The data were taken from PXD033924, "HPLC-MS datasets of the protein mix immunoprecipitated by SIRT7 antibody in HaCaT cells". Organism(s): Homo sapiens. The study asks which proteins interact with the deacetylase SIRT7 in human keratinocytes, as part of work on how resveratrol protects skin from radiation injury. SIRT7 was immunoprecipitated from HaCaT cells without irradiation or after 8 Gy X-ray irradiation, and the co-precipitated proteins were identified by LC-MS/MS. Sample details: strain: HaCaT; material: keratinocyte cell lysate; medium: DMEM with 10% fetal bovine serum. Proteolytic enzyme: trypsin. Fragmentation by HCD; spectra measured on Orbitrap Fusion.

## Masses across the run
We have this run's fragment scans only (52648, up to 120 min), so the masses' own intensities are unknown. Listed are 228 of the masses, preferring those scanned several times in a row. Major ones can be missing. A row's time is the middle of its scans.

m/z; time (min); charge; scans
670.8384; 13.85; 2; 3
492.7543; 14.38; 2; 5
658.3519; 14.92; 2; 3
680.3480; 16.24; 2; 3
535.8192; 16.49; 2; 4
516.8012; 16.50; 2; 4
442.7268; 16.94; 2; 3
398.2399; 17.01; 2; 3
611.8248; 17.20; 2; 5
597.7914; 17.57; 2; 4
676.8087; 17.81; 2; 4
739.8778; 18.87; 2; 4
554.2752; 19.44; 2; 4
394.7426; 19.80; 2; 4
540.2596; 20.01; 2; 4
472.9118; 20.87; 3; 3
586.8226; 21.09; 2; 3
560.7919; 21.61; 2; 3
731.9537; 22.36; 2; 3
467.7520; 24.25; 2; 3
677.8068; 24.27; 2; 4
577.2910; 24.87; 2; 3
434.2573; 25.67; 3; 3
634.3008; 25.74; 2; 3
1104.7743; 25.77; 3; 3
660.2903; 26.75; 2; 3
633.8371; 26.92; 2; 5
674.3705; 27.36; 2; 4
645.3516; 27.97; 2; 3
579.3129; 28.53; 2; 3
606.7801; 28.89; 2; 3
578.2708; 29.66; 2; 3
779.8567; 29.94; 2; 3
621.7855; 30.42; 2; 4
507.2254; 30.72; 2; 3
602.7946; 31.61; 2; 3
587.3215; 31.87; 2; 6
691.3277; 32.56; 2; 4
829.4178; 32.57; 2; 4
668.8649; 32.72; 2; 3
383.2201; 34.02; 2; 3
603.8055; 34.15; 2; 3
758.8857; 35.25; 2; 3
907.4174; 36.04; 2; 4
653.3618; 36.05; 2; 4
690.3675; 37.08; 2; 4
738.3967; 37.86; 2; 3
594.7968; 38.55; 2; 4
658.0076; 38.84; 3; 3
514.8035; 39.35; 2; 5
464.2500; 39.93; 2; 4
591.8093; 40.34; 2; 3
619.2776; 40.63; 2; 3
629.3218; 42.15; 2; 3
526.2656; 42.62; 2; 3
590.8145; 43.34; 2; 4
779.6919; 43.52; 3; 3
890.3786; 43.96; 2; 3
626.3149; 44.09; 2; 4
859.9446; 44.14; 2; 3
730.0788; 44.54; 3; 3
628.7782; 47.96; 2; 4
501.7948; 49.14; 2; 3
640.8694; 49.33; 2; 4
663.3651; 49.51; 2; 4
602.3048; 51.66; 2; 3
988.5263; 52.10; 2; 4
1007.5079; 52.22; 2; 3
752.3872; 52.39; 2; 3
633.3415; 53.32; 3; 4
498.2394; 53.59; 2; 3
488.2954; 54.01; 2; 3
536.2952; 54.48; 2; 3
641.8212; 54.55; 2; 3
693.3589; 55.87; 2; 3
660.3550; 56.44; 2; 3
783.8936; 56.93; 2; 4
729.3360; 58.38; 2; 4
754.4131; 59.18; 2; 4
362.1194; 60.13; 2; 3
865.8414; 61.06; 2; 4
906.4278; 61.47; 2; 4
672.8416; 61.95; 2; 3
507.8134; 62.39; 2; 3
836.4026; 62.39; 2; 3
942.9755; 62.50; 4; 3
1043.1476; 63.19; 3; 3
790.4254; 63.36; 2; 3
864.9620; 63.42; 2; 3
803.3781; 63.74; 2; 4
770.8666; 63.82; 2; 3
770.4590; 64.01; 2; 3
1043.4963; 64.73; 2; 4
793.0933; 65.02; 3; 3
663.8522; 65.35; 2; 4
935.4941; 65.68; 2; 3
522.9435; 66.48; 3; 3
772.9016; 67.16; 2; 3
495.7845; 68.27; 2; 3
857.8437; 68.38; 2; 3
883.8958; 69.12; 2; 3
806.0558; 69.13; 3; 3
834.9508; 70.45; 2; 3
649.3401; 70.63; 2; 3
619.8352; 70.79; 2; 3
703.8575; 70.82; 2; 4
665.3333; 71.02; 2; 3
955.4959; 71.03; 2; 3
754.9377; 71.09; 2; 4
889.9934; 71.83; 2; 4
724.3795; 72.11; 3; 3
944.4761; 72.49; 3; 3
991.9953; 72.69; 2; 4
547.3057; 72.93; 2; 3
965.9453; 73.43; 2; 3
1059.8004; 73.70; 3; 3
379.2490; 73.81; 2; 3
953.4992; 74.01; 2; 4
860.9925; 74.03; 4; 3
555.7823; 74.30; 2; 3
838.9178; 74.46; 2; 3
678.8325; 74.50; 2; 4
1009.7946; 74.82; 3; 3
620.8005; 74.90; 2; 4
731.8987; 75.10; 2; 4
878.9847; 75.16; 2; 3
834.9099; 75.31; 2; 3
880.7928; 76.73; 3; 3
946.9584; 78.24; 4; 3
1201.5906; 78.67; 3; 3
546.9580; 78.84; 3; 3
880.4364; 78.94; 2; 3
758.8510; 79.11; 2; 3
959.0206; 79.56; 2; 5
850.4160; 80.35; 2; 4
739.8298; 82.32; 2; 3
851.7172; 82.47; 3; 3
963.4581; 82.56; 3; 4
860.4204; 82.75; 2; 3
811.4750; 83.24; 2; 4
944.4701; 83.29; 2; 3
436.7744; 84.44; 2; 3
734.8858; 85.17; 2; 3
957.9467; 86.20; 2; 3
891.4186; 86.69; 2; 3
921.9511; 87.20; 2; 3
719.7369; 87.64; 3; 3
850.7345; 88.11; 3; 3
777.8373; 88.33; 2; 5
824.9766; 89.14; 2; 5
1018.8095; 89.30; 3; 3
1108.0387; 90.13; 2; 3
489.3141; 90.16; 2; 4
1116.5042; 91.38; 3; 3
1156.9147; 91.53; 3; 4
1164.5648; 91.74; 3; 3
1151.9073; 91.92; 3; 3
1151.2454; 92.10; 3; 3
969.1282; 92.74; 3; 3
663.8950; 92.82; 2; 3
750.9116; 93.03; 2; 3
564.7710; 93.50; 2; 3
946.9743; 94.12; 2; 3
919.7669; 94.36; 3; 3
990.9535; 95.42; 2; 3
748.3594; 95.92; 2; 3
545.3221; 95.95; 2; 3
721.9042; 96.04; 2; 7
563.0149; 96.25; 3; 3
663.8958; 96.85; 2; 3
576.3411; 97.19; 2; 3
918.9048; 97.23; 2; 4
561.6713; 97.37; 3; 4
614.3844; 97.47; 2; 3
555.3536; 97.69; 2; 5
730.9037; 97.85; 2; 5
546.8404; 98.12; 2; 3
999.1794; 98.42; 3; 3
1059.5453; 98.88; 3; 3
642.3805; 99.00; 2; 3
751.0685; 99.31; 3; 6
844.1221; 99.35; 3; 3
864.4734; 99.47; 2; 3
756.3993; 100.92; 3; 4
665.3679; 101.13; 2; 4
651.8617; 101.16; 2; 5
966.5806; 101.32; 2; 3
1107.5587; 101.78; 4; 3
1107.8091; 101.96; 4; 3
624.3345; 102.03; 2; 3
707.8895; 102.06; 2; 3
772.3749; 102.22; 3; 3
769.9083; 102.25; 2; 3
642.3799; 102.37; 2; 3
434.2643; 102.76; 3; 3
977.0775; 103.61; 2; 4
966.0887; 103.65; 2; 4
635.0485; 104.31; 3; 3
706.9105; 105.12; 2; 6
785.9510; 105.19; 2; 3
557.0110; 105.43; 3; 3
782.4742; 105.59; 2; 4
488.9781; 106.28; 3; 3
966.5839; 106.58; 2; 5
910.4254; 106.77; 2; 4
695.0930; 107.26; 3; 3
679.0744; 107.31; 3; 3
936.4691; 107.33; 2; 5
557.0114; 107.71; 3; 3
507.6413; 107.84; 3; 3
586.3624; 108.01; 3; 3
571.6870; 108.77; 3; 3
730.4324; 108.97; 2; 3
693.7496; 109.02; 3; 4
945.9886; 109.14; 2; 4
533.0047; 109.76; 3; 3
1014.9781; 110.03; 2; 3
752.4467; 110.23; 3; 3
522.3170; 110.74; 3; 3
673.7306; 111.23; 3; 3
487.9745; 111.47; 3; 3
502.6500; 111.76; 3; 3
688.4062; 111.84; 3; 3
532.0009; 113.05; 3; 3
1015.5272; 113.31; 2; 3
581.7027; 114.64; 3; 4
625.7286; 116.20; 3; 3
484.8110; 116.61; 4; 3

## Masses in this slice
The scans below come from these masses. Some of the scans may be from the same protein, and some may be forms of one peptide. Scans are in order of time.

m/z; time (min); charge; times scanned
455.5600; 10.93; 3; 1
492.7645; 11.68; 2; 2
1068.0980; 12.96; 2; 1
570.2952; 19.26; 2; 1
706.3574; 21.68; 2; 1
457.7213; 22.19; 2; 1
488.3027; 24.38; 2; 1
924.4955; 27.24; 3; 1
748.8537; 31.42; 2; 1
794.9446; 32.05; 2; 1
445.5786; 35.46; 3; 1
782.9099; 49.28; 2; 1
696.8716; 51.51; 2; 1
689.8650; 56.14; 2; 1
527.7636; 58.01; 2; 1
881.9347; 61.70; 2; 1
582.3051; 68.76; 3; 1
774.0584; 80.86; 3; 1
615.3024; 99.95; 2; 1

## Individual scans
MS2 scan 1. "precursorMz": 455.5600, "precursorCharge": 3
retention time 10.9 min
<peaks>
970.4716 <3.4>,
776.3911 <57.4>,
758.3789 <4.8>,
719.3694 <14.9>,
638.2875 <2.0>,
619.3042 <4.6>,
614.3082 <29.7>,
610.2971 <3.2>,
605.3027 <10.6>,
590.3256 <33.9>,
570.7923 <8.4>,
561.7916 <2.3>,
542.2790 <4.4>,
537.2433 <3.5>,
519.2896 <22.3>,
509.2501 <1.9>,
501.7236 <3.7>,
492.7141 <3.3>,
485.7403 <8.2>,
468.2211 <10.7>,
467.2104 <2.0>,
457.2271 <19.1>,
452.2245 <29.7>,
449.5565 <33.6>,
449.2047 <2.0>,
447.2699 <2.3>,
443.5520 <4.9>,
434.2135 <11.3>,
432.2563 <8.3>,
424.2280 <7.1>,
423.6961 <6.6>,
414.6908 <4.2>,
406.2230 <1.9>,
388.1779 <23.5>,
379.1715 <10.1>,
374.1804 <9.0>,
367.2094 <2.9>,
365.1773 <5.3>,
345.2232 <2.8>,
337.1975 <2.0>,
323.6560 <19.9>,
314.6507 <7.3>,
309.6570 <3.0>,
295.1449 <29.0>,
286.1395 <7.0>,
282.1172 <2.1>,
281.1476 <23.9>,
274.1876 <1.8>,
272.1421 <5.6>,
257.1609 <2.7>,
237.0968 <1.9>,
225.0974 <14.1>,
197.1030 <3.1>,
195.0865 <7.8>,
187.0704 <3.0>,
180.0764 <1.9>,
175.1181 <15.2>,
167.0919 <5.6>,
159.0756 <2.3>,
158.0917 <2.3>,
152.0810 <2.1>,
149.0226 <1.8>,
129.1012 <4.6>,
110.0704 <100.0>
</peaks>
Peak annotations:
H immonium	110.0704
y1-NH3+	158.0917
int AS	159.0756
int GH-CO	167.0919
y1+	175.1181
int GQ[Deamidated]	187.0704
int GH	195.0865
a2+	197.1030
b2+	225.0974
y2-NH3+	257.1609
y2+	274.1876
b3+	282.1172
b6-H2O++	286.1395
b6++	295.1449
b7-H2O++	314.6507
b7++	323.6560
y3+	345.2232
b8-H2O++	379.1715
b8++	388.1779
b9-H2O++	414.6908
b9++	423.6961
a5+	424.2280
y4+	432.2563
b5-H2O+	434.2135
parent-H2O+++	449.5565
b5+	452.2245
y9++	457.2271
b10++	467.2104
y10++	485.7403
b11-H2O++	501.7236
y5+	519.2896
b12-H2O++	537.2433
y11++	542.2790
y12-H2O++	561.7916
y12++	570.7923
y6+	590.3256
y13-H2O++	605.3027
y13++	614.3082
y7+	719.3694
y8-H2O+	758.3789
y8+	776.3911
y10+	970.4716
ID: HSGIGHGQ[Deamidated]ASSAVR
Reliability: almost certain, 99%
Source protein: Filaggrin (FLG, P20930)

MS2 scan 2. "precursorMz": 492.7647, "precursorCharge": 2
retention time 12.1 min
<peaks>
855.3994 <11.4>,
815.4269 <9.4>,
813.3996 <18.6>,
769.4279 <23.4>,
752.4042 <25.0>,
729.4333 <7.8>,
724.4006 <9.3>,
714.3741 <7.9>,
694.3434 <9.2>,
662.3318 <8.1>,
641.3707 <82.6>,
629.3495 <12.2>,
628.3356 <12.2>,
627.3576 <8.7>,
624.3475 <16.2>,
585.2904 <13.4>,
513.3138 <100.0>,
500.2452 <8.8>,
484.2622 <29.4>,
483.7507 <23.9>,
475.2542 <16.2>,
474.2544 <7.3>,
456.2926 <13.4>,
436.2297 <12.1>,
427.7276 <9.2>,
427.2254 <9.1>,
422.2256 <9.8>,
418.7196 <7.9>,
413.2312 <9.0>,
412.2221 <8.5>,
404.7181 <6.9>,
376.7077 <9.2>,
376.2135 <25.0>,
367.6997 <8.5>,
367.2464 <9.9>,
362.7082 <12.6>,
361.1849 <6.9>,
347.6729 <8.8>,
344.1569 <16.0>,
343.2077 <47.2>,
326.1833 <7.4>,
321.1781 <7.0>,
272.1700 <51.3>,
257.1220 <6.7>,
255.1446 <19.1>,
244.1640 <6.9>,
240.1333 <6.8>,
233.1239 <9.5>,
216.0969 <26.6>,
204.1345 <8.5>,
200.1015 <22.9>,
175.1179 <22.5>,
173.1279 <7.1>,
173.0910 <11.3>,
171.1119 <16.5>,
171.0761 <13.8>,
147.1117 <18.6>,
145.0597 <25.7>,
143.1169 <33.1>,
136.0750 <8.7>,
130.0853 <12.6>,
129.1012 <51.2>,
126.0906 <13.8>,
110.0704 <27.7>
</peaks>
Peak annotations:
int GL-CO	143.1169
b2+	145.0597
int GL	171.1119
y1+	175.1179
int AQ	200.1015
b3+	216.0969
y2-NH3+	255.1446
int QQ	257.1220
y2+	272.1700
y3-NH3+	326.1833
y3+	343.2077
b4+	344.1569
y7-NH3++	376.7077
y8-NH3++	412.2221
int QQGL	427.2254
y4+	456.2926
parent-H2O++	483.7507
y5+	513.3138
y6-NH3+	624.3475
y6+	641.3707
y7-NH3+	752.4042
y7+	769.4279
ID: SGAQQGLAPR
Reliability: almost certain, 99%
Source protein: Coiled-coil domain-containing protein 9B (CCDC9B, Q6ZUT6)

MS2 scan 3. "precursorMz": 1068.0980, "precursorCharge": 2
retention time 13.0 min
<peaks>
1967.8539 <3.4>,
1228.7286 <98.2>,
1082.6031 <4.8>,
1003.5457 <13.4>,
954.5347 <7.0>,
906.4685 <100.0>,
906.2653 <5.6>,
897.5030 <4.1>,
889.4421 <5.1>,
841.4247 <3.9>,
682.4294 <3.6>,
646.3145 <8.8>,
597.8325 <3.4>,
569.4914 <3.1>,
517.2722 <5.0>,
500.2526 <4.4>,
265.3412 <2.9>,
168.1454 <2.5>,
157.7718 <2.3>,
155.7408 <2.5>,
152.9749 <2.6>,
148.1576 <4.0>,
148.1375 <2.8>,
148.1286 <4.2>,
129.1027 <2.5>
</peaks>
Peak annotations: no assignments
ID: no reliable match

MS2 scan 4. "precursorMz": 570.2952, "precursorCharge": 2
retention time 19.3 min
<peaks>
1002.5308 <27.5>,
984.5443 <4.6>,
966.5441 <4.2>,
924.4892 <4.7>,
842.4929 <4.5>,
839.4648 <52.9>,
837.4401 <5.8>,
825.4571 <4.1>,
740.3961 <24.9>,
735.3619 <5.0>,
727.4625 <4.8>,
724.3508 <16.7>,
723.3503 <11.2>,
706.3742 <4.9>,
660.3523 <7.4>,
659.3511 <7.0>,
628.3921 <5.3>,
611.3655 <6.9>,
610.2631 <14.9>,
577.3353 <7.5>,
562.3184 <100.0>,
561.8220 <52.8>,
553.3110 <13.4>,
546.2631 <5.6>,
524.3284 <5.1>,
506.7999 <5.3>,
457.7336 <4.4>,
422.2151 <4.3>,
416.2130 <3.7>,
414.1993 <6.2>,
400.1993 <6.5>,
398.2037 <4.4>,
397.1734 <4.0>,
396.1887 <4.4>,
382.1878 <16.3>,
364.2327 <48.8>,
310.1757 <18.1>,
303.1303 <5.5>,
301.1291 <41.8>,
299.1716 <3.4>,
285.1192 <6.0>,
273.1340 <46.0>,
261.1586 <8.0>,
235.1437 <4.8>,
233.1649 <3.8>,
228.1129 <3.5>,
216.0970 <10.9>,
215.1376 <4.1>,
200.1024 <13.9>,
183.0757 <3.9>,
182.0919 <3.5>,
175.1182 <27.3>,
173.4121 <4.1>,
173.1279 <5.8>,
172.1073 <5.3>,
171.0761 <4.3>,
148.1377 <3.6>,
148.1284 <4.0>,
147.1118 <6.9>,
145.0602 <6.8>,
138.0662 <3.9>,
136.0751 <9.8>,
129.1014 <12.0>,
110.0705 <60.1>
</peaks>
Peak annotations:
H immonium	110.0705
Y immonium	136.0751
y1+	175.1182
a2+	273.1340
b2+	301.1291
b3-H2O+	382.1878
b3+	400.1993
y5+	577.3353
y6+	740.3961
y7+	839.4648
y8+	1002.5308
ID: HYVYSTLTR
Reliability: almost certain, 99%
Source protein: Protein FAM83B (FAM83B, Q5T0W9)
Probable second peptide in the scan: SGASLLSNM[Oxidation]SR, 2+, precursor 569.78. Ions: b2+ 145.0602, b3+ 216.0970, b4+ 303.1303, b5+ 416.2130, y5+ 610.2631, y6+ 723.3503

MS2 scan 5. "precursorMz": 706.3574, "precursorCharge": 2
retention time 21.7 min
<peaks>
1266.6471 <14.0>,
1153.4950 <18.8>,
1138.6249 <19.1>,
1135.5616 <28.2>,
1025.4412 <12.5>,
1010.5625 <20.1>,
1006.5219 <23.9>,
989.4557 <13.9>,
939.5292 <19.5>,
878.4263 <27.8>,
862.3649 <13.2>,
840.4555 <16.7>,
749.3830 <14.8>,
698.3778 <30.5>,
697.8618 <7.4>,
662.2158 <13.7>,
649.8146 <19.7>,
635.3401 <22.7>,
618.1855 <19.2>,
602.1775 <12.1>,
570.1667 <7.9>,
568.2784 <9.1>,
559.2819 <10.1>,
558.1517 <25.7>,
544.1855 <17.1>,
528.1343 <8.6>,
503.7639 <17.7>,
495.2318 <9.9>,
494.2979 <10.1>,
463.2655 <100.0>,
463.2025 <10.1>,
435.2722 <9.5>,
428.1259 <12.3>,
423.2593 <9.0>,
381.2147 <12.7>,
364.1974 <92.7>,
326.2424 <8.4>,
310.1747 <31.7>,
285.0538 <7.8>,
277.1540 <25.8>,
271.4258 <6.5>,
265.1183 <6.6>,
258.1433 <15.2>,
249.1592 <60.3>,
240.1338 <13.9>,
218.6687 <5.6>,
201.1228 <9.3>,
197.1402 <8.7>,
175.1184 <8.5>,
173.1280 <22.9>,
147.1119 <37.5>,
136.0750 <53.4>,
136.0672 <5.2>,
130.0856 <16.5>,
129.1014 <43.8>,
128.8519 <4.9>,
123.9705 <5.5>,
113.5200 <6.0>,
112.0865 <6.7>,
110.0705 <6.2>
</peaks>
Peak annotations:
y1-H2O+	129.1014
y1-NH3+	130.0856
Y immonium	136.0750
y1+	147.1119
a2+	249.1592
b2+	277.1540
y2+	310.1747
y3+	423.2593
b8++	495.2318
y8++	503.7639
y9-H2O++	559.2819
y9++	568.2784
y5+	635.3401
y10++	649.8146
y6+	749.3830
y7+	878.4263
b8+	989.4557
y8+	1006.5219
y9+	1135.5616
ID: LYEKENPDIYK
Reliability: almost certain, 99%
Source protein: WW domain-binding protein 11 (WBP11, Q9Y2W2)

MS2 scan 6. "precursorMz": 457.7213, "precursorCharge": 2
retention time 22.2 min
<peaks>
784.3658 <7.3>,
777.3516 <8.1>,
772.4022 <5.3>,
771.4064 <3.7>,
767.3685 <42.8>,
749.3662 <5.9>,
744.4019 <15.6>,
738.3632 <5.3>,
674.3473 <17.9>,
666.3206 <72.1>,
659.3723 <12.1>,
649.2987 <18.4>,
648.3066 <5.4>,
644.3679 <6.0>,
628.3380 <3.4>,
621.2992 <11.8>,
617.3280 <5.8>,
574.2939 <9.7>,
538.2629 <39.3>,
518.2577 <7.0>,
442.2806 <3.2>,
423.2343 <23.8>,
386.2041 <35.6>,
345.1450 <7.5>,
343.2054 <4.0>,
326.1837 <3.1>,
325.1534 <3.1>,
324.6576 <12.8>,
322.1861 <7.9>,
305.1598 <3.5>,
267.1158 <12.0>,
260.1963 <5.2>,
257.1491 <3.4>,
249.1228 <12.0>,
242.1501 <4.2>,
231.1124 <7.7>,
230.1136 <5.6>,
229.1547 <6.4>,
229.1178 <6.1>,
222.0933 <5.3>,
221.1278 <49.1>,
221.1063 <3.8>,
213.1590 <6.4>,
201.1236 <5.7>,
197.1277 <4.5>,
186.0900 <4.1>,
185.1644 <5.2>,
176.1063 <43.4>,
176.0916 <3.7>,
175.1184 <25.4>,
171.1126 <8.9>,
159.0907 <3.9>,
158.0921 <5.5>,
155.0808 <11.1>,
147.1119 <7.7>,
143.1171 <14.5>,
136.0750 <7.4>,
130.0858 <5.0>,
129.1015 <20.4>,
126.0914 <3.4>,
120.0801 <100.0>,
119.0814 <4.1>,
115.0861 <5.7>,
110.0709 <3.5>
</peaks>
Peak annotations:
F immonium	120.0801
y1-NH3+	158.0921
y1+	175.1184
a2+	221.1278
int TQ	230.1136
b2-H2O+	231.1124
b2+	249.1228
y2-NH3+	305.1598
y2+	322.1861
y5-H2O++	324.6576
y5-NH3++	325.1534
y3+	423.2343
y4+	538.2629
y5-H2O+	648.3066
y5-NH3+	649.2987
y5+	666.3206
y6-H2O+	749.3662
y6+	767.3685
ID: FTQDTFR
Reliability: almost certain, 99%
Source protein: Cadherin-3 (CDH3, P22223)

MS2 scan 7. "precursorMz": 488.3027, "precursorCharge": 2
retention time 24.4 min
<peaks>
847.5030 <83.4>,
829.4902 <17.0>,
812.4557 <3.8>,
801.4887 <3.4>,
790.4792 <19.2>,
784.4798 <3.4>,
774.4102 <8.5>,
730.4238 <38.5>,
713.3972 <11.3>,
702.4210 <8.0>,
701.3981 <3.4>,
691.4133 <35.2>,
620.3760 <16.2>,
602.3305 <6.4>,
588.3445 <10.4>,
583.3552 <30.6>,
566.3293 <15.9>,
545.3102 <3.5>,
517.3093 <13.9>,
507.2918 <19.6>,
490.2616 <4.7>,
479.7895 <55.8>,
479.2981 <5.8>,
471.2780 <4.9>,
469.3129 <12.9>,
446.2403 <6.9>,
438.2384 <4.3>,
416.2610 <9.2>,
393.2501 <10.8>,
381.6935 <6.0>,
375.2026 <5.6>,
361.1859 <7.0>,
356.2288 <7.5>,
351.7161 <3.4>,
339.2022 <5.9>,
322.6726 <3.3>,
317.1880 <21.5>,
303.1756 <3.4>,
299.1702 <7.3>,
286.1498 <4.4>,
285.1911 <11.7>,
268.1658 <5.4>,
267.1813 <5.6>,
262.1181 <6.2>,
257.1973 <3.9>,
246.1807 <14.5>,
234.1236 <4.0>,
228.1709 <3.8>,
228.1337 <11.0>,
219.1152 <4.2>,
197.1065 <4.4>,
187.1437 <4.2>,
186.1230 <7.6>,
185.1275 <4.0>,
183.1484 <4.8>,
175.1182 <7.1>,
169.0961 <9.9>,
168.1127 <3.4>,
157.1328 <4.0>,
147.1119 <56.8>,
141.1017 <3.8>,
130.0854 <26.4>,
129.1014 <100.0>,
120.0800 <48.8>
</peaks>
Peak annotations:
F immonium	120.0800
y1-H2O+	129.1014
y1-NH3+	130.0854
y1+	147.1119
int AI-CO	157.1328
b2-H2O+	168.1127
b2-NH3+	169.0961
int AI	185.1275
b2+	186.1230
int IN	228.1337
y2-H2O+	228.1709
int NF-CO	234.1236
y2+	246.1807
a3+	257.1973
int NF	262.1181
b3-H2O+	267.1813
b3-NH3+	268.1658
b3+	285.1911
int AIN	299.1702
b4-NH3+	339.2022
b4+	356.2288
int NFV	361.1859
int INF	375.2026
y3+	393.2501
int AINF	446.2403
b5+	469.3129
parent-H2O++	479.2981
parent-NH3++	479.7895
y4-NH3+	490.2616
y4+	507.2918
b6-NH3+	566.3293
b6+	583.3552
y5+	620.3760
y6+	691.4133
b7-NH3+	713.3972
b7+	730.4238
y7+	790.4792
b8+	829.4902
y8+	847.5030
ID: KGVAINFVK
Reliability: almost certain, 99%
Source protein: Eukaryotic initiation factor 4A-III (EIF4A3, P38919)

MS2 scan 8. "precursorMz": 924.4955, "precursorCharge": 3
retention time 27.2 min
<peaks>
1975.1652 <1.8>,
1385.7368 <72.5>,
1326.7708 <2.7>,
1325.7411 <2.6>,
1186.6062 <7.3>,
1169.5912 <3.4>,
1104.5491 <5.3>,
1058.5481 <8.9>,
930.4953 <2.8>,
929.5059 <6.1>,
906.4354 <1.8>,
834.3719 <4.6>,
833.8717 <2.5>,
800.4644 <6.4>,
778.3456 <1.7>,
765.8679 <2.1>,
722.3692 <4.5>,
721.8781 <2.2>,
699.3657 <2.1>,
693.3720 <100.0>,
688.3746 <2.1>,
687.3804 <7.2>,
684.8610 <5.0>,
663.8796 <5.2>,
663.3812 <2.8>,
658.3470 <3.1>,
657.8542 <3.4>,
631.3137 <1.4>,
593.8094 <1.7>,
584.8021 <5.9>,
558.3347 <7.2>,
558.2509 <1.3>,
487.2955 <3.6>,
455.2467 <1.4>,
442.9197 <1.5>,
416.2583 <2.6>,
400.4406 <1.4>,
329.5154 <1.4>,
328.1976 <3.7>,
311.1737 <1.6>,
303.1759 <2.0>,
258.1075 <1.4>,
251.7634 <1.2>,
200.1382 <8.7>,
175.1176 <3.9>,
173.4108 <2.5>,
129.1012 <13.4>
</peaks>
Peak annotations:
y1-H2O+	129.1012
b2+	200.1382
b4-NH3+	311.1737
b4+	328.1976
y12-NH3++	684.8610
b9+	929.5059
b10+	1058.5481
parent++	1385.7368
ID: KAGALLM[Oxidation]DLETPEEMQARSLGRPIK selected as M+1
Reliability: less likely, 35%

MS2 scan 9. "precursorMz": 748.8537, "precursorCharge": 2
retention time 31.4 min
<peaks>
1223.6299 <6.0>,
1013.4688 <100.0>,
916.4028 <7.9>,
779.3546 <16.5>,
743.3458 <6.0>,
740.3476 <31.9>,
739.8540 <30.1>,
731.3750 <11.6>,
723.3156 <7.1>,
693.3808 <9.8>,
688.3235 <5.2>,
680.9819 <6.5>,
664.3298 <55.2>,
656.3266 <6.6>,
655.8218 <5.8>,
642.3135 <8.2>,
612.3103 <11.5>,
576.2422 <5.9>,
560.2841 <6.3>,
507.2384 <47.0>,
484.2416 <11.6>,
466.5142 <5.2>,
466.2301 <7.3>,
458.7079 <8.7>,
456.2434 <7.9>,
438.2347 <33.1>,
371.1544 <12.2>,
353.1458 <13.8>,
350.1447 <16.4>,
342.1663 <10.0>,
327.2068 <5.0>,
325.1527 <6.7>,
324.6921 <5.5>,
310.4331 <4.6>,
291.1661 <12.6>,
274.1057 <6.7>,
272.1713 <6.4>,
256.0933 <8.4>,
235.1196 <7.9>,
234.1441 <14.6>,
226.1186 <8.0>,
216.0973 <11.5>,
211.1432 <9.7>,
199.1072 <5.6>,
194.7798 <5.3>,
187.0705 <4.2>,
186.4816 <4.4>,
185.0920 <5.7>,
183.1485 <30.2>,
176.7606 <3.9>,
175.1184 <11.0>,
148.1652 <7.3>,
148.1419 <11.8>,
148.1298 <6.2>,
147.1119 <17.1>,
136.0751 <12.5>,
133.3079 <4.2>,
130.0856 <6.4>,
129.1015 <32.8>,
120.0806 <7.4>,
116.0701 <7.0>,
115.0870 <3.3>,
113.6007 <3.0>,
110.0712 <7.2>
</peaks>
Peak annotations:
H immonium	110.0712
F immonium	120.0806
y1-H2O+	129.1015
y1-NH3+	130.0856
y1+	147.1119
int PI-CO	183.1485
int SP	185.0920
b2+	187.0705
int PI	211.1432
y2+	234.1441
int PH	235.1196
b3-H2O+	256.0933
b3+	274.1057
y3+	291.1661
int PHD	350.1447
b4-H2O+	353.1458
b4+	371.1544
y4+	438.2347
a5+	456.2434
y8++	458.7079
b5-H2O+	466.2301
b5+	484.2416
y9++	507.2384
int PIPHD	560.2841
int PHDPE	576.2422
y11++	612.3103
y12++	655.8218
y12++ isotope	656.3266
y6+	664.3298
parent-H2O++	739.8540
parent-NH3++	740.3476
y7+	779.3546
y8+	916.4028
y9+	1013.4688
y11+	1223.6299
ID: EGSPIPHDPEFGSK
Reliability: almost certain, 99%
Source protein: Forkhead box protein K1 (FOXK1, P85037)

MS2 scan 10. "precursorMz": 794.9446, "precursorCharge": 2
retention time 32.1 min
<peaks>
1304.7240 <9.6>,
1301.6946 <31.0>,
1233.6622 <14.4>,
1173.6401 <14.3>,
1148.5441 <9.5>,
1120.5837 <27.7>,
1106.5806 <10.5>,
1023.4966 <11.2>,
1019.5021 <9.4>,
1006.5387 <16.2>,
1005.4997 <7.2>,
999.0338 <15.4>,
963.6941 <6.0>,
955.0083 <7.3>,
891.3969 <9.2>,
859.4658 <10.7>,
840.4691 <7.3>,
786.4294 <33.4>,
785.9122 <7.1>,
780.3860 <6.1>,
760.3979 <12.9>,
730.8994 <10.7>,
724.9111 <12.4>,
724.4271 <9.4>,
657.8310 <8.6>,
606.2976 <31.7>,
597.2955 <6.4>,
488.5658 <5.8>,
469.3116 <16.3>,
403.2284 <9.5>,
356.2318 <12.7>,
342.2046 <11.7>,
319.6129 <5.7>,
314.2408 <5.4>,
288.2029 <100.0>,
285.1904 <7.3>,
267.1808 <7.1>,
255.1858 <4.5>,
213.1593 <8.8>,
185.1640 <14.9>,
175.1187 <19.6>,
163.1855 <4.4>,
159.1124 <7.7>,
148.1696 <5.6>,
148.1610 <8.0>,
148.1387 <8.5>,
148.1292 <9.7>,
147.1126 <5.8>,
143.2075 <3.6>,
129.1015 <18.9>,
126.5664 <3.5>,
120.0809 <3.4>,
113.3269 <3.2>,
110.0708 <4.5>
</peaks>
Relative to scan 7, this peptide measures about 613.28 Da heavier. Shared peaks include scan 7's b3+, b4+ and b5+. Shifted by that mass: that scan's y1+ to 760.3979 (y6+ here), y2+ to 859.4658 (y7+ here), y3+ to 1006.5387 (y8+ here), y4+ to 1120.5837 (y9+ here), y5+ to 1233.6622 (y10+ here).
Peak annotations:
F immonium	120.0809
y1+	175.1187
b3-H2O+	267.1808
b3+	285.1904
y2+	288.2029
b4+	356.2318
y3+	403.2284
b5+	469.3116
y13++	730.8994
y6+	760.3979
parent-NH3++	786.4294
y7+	859.4658
y8+	1006.5387
y9+	1120.5837
y10+	1233.6622
b12+	1301.6946
ID: KGVAINFVKNDDIR
Reliability: almost certain, 99%
Source protein: Eukaryotic initiation factor 4A-III (EIF4A3, P38919)

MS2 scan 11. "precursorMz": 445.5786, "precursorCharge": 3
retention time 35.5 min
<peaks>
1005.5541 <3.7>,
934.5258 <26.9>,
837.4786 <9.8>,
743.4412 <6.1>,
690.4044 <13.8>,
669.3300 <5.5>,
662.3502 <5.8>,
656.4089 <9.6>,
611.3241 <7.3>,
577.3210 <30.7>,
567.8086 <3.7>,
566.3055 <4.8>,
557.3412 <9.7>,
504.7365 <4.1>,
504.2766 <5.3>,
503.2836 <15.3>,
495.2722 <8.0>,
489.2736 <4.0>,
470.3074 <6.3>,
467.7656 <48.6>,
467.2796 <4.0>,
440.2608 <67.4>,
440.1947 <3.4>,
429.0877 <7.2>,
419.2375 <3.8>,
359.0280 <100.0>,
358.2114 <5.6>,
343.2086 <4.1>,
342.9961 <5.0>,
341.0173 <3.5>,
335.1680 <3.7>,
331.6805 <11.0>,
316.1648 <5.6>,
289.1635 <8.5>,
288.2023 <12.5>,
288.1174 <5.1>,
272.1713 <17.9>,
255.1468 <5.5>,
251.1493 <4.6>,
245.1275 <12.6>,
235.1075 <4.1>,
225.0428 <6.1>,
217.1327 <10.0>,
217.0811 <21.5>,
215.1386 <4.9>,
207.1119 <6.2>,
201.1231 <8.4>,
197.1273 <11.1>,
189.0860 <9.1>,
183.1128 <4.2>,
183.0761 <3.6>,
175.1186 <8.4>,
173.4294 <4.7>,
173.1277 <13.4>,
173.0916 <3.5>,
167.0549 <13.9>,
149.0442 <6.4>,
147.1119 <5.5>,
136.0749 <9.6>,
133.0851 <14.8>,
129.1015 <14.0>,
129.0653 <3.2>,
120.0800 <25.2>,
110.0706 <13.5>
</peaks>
Peak annotations:
H immonium	110.0706
F immonium	120.0800
a2+	173.1277
y1+	175.1186
b2-H2O+	183.1128
int SE-CO	189.0860
b2+	201.1231
int SE	217.0811
int PF-CO	217.1327
int PF	245.1275
int LH	251.1493
y2-NH3+	255.1468
y2+	272.1713
int SEA	288.1174
y5++	289.1635
int APF	316.1648
y3+	343.2086
int PFL	358.2114
y7++	419.2375
y4+	440.2608
y8++	467.7656
int PFLH	495.2722
y9++	503.2836
y10++	567.8086
y5+	577.3210
y11++	611.3241
y6+	690.4044
y7+	837.4786
y8+	934.5258
y9+	1005.5541
ID: ISEAPFLHPAPR
Reliability: almost certain, 99%
Source protein: Protein TASOR 2 (TASOR2, Q5VWN6)

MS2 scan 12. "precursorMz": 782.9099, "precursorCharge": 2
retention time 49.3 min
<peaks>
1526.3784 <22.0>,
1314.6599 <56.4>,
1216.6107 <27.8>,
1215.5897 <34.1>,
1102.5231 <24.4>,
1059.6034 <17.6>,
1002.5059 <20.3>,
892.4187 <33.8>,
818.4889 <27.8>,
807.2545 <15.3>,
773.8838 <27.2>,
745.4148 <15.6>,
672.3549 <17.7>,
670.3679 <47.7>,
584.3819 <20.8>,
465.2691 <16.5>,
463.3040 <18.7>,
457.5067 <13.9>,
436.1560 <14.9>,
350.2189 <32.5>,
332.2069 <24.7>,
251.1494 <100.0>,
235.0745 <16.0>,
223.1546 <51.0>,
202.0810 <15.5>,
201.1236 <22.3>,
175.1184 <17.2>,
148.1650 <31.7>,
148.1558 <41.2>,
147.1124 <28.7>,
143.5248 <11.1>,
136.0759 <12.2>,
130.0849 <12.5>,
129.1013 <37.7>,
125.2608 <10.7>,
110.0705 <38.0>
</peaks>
Peak annotations:
H immonium	110.0705
y1+	175.1184
a2+	223.1546
b2+	251.1494
b3-H2O+	332.2069
b3+	350.2189
b4+	463.3040
y6+	670.3679
y10+	1102.5231
y11+	1215.5897
y12+	1314.6599
ID: HLVLESSEPPFGPR
Reliability: highly likely, 90%
Source protein: Protein TASOR 2 (TASOR2, Q5VWN6)

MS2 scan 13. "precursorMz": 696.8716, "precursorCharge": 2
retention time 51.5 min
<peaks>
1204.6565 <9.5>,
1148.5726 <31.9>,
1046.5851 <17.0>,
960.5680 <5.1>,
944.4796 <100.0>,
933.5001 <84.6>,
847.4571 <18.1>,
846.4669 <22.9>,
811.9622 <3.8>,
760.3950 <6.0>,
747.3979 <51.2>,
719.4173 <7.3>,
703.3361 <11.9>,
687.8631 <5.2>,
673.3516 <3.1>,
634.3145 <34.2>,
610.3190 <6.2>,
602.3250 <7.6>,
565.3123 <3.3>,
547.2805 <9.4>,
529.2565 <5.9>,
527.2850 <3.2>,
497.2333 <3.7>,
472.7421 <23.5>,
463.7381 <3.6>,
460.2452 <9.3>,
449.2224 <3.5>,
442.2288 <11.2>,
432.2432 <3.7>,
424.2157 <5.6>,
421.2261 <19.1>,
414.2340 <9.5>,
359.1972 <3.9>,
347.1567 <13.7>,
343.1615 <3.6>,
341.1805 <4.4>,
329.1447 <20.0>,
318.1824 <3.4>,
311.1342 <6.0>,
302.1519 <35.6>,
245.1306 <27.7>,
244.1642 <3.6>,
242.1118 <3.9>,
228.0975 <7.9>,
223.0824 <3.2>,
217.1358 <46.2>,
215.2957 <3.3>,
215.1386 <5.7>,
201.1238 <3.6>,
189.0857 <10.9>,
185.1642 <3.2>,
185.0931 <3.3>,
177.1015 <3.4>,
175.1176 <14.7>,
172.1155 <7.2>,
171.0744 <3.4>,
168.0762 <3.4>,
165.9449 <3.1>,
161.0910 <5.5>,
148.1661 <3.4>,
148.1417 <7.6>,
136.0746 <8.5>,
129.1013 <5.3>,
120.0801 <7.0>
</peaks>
Peak annotations:
a2+	161.0910
b2-H2O+	171.0744
y1+	175.1176
b2+	189.0857
int IS	201.1238
int TI	215.1386
b3-H2O+	228.0975
b4-H2O+	329.1447
b4+	347.1567
a5+	432.2432
b5-H2O+	442.2288
b5+	460.2452
b6-H2O+	529.2565
b6+	547.2805
y11-H2O++	565.3123
y6+	634.3145
parent-H2O++	687.8631
y7+	747.3979
b9+	846.4669
b10+	933.5001
y10+	1046.5851
y12+	1204.6565
ID: STGTISVISSGLDR
Reliability: almost certain, 99%
Source protein: Cadherin-3 (CDH3, P22223)

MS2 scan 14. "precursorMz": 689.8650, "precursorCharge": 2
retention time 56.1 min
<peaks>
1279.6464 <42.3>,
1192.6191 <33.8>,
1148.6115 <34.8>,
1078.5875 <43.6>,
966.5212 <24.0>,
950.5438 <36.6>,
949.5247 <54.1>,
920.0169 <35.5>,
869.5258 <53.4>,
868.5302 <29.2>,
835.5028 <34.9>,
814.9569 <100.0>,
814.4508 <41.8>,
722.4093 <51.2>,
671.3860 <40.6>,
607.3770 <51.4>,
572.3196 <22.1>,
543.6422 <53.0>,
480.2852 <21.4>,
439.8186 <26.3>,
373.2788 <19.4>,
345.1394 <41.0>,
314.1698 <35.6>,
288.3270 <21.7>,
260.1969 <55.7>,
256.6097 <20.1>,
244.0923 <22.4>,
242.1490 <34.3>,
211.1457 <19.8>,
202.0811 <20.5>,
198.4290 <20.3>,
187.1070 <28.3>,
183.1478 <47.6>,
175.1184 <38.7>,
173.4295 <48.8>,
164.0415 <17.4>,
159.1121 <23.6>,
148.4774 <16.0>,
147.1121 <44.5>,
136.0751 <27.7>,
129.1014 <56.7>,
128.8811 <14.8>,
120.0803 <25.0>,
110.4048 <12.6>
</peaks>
Peak annotations:
y1-H2O+	129.1014
Y immonium	136.0751
y1+	147.1121
a2+	159.1121
b2+	187.1070
y2+	260.1969
y3+	373.2788
y5+	607.3770
y6+	722.4093
y7+	835.5028
y8+	949.5247
y9+	1078.5875
y10+	1192.6191
y11+	1279.6464
ID: VSNENLDYAILK
Reliability: almost certain, 99%
Source protein: Serine protease FAM111B (FAM111B, Q6SJ93)

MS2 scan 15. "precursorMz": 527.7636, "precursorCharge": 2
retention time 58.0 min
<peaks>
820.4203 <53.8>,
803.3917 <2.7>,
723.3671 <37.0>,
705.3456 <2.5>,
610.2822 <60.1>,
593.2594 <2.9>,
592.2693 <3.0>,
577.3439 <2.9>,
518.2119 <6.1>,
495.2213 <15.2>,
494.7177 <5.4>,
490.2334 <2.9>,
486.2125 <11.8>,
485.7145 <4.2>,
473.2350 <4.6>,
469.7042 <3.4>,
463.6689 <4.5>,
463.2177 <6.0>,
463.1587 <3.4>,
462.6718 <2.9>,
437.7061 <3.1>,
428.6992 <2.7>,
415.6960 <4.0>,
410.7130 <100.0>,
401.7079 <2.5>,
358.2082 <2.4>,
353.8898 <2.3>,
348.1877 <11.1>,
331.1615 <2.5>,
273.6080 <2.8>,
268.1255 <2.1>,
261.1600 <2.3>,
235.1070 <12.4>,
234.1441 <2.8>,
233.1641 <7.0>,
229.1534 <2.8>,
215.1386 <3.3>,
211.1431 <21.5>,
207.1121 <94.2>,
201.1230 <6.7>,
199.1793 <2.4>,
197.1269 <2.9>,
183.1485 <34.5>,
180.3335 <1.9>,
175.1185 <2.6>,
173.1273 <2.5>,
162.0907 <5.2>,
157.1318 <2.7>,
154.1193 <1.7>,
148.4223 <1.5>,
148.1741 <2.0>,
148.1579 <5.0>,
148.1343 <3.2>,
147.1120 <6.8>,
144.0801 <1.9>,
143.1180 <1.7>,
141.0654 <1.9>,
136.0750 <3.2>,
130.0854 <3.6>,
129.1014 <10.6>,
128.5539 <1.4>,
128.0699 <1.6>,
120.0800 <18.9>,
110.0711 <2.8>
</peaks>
Peak annotations:
F immonium	120.0800
y1-H2O+	129.1014
y1-NH3+	130.0854
y1+	147.1120
int PL-CO	183.1485
a2+	207.1121
int PL	211.1431
int LF-CO	233.1641
y2+	234.1441
b2+	235.1070
int LF	261.1600
y3-NH3+	331.1615
y3+	348.1877
y7-H2O++	401.7079
y7++	410.7130
y4+	463.2177
int PLFD	473.2350
y5-H2O+	592.2693
y5-NH3+	593.2594
y5+	610.2822
y6+	723.3671
y7-NH3+	803.3917
y7+	820.4203
ID: SFPLFDNSK
Reliability: almost certain, 99%
Source protein: Protein FAM83B (FAM83B, Q5T0W9)

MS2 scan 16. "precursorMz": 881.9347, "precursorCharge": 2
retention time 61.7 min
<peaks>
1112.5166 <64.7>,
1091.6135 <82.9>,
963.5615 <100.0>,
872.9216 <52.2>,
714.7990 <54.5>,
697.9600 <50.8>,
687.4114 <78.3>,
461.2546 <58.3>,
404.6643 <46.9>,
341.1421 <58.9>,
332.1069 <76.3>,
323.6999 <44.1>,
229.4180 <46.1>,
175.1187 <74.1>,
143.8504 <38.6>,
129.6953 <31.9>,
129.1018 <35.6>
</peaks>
Peak annotations:
y1+	175.1187
b3+	332.1069
int PDQ	341.1421
y6+	687.4114
parent-H2O++	872.9216
y8+	963.5615
y9+	1091.6135
ID: SEDPDQQYLILNTAR
Reliability: highly likely, 90%
Source protein: Vacuolar protein sorting-associated protein 35 (VPS35, Q96QK1)

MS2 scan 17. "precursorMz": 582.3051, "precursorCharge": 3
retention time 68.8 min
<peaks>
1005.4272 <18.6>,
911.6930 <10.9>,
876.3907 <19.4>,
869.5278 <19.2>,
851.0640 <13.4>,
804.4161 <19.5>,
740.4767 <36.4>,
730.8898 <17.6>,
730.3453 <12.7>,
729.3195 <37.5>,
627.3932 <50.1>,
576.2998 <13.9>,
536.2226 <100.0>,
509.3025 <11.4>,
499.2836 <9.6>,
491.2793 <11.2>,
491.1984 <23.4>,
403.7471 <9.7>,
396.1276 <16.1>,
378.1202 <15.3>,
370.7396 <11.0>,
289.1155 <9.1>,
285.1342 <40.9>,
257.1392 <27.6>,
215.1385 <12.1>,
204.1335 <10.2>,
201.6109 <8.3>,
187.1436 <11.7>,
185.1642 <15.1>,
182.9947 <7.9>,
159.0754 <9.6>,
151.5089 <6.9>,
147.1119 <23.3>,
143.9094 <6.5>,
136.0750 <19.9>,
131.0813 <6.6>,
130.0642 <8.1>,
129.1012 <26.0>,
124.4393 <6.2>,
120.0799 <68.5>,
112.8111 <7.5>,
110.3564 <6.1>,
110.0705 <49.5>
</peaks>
Peak annotations:
H immonium	110.0705
F immonium	120.0799
y1-H2O+	129.1012
y1+	147.1119
int TI-CO	187.1436
y2+	204.1335
int TI	215.1385
a2+	257.1392
b2+	285.1342
y7++	370.7396
parent-H2O+++	576.2998
y6+	627.3932
b6+	729.3195
y13++	730.8898
y7+	740.4767
y14++	804.4161
y8+	869.5278
b7+	876.3907
b8+	1005.4272
ID: HFTIDDFEIGRPLGK
Reliability: almost certain, 99%
Source protein: Aurora kinase B (AURKB, Q96GD4)

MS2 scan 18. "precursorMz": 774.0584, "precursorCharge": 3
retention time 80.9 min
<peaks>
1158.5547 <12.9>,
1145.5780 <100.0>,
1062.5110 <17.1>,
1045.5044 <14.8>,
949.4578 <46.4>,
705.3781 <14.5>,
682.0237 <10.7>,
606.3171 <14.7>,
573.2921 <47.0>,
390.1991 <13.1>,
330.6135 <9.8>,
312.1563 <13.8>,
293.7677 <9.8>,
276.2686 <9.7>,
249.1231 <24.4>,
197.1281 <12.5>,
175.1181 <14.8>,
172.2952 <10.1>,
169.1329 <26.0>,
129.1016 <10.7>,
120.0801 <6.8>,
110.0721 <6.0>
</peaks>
Peak annotations:
H immonium	110.0721
F immonium	120.0801
int PV-CO	169.1329
y1+	175.1181
int PV	197.1281
a2+	249.1231
int PVD	312.1563
b3+	390.1991
y9++	573.2921
y4+	606.3171
y17+++	682.0237
y5+	705.3781
y7+	949.4578
b9-NH3+	1045.5044
b9+	1062.5110
y9+	1145.5780
b10-NH3+	1158.5547
ID: EFLAKEESQIPVDEVFFHR
Reliability: highly likely, 90%
Source protein: CCAAT/enhancer-binding protein zeta (CEBPZ, Q03701)

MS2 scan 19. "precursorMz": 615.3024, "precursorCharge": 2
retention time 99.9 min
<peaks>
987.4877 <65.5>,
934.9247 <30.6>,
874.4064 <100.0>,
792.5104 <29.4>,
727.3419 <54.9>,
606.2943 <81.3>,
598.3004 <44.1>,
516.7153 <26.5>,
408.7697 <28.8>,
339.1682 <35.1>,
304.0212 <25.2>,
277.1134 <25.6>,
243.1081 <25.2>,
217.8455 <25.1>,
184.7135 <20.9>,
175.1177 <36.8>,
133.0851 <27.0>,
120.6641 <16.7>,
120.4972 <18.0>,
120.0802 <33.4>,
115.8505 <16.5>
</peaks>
Peak annotations:
F immonium	120.0802
y1+	175.1177
b2+	243.1081
b3-NH3+	339.1682
y4+	598.3004
parent-H2O++	606.2943
y5+	727.3419
y6+	874.4064
y7+	987.4877
ID: QNIFEFFER
Reliability: almost certain, 99%
Source protein: CCAAT/enhancer-binding protein zeta (CEBPZ, Q03701)

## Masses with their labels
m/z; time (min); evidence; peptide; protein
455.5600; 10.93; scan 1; HSGIGHGQ[Deamidated]ASSAVR; FLG
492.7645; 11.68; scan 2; SGAQQGLAPR; CCDC9B
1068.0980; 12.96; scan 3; not assigned; -
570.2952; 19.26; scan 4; HYVYSTLTR; FAM83B
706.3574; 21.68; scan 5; LYEKENPDIYK; WBP11
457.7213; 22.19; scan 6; FTQDTFR; CDH3
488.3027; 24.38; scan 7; KGVAINFVK; EIF4A3
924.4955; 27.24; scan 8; KAGALLM[Oxidation]DLETPEEMQARSLGRPIK selected as M+1 (only a guess); -
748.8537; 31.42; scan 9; EGSPIPHDPEFGSK; FOXK1
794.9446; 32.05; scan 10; KGVAINFVKNDDIR; EIF4A3
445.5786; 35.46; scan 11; ISEAPFLHPAPR; TASOR2
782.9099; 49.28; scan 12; HLVLESSEPPFGPR; TASOR2
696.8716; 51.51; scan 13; STGTISVISSGLDR; CDH3
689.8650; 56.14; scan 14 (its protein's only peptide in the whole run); VSNENLDYAILK; FAM111B (rests on one peptide)
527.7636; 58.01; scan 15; SFPLFDNSK; FAM83B
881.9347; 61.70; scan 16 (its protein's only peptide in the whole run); SEDPDQQYLILNTAR; VPS35 (rests on one peptide)
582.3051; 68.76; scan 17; HFTIDDFEIGRPLGK; AURKB
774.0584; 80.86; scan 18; EFLAKEESQIPVDEVFFHR; CEBPZ
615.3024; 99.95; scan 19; QNIFEFFER; CEBPZ

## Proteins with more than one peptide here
- Scans 4 and 15: 2 peptides of Protein FAM83B (FAM83B, Q5T0W9). These scans cover residues 664-672 and 682-690 of its 1011 residues.
- Scans 6 and 13: 2 peptides of Cadherin-3 (CDH3, P22223). These scans cover residues 215-221 and 275-288 of its 829 residues.
- Scans 7 and 10: 2 peptides of Eukaryotic initiation factor 4A-III (EIF4A3, P38919). These scans cover residues 374-387 of its 411 residues.
- Scans 11 and 12: 2 peptides of Protein TASOR 2 (TASOR2, Q5VWN6). These scans cover residues 1566-1579 and 2023-2034 of its 2430 residues.
- Scans 18 and 19: 2 peptides of CCAAT/enhancer-binding protein zeta (CEBPZ, Q03701). These scans cover residues 164-172 and 798-816 of its 1054 residues.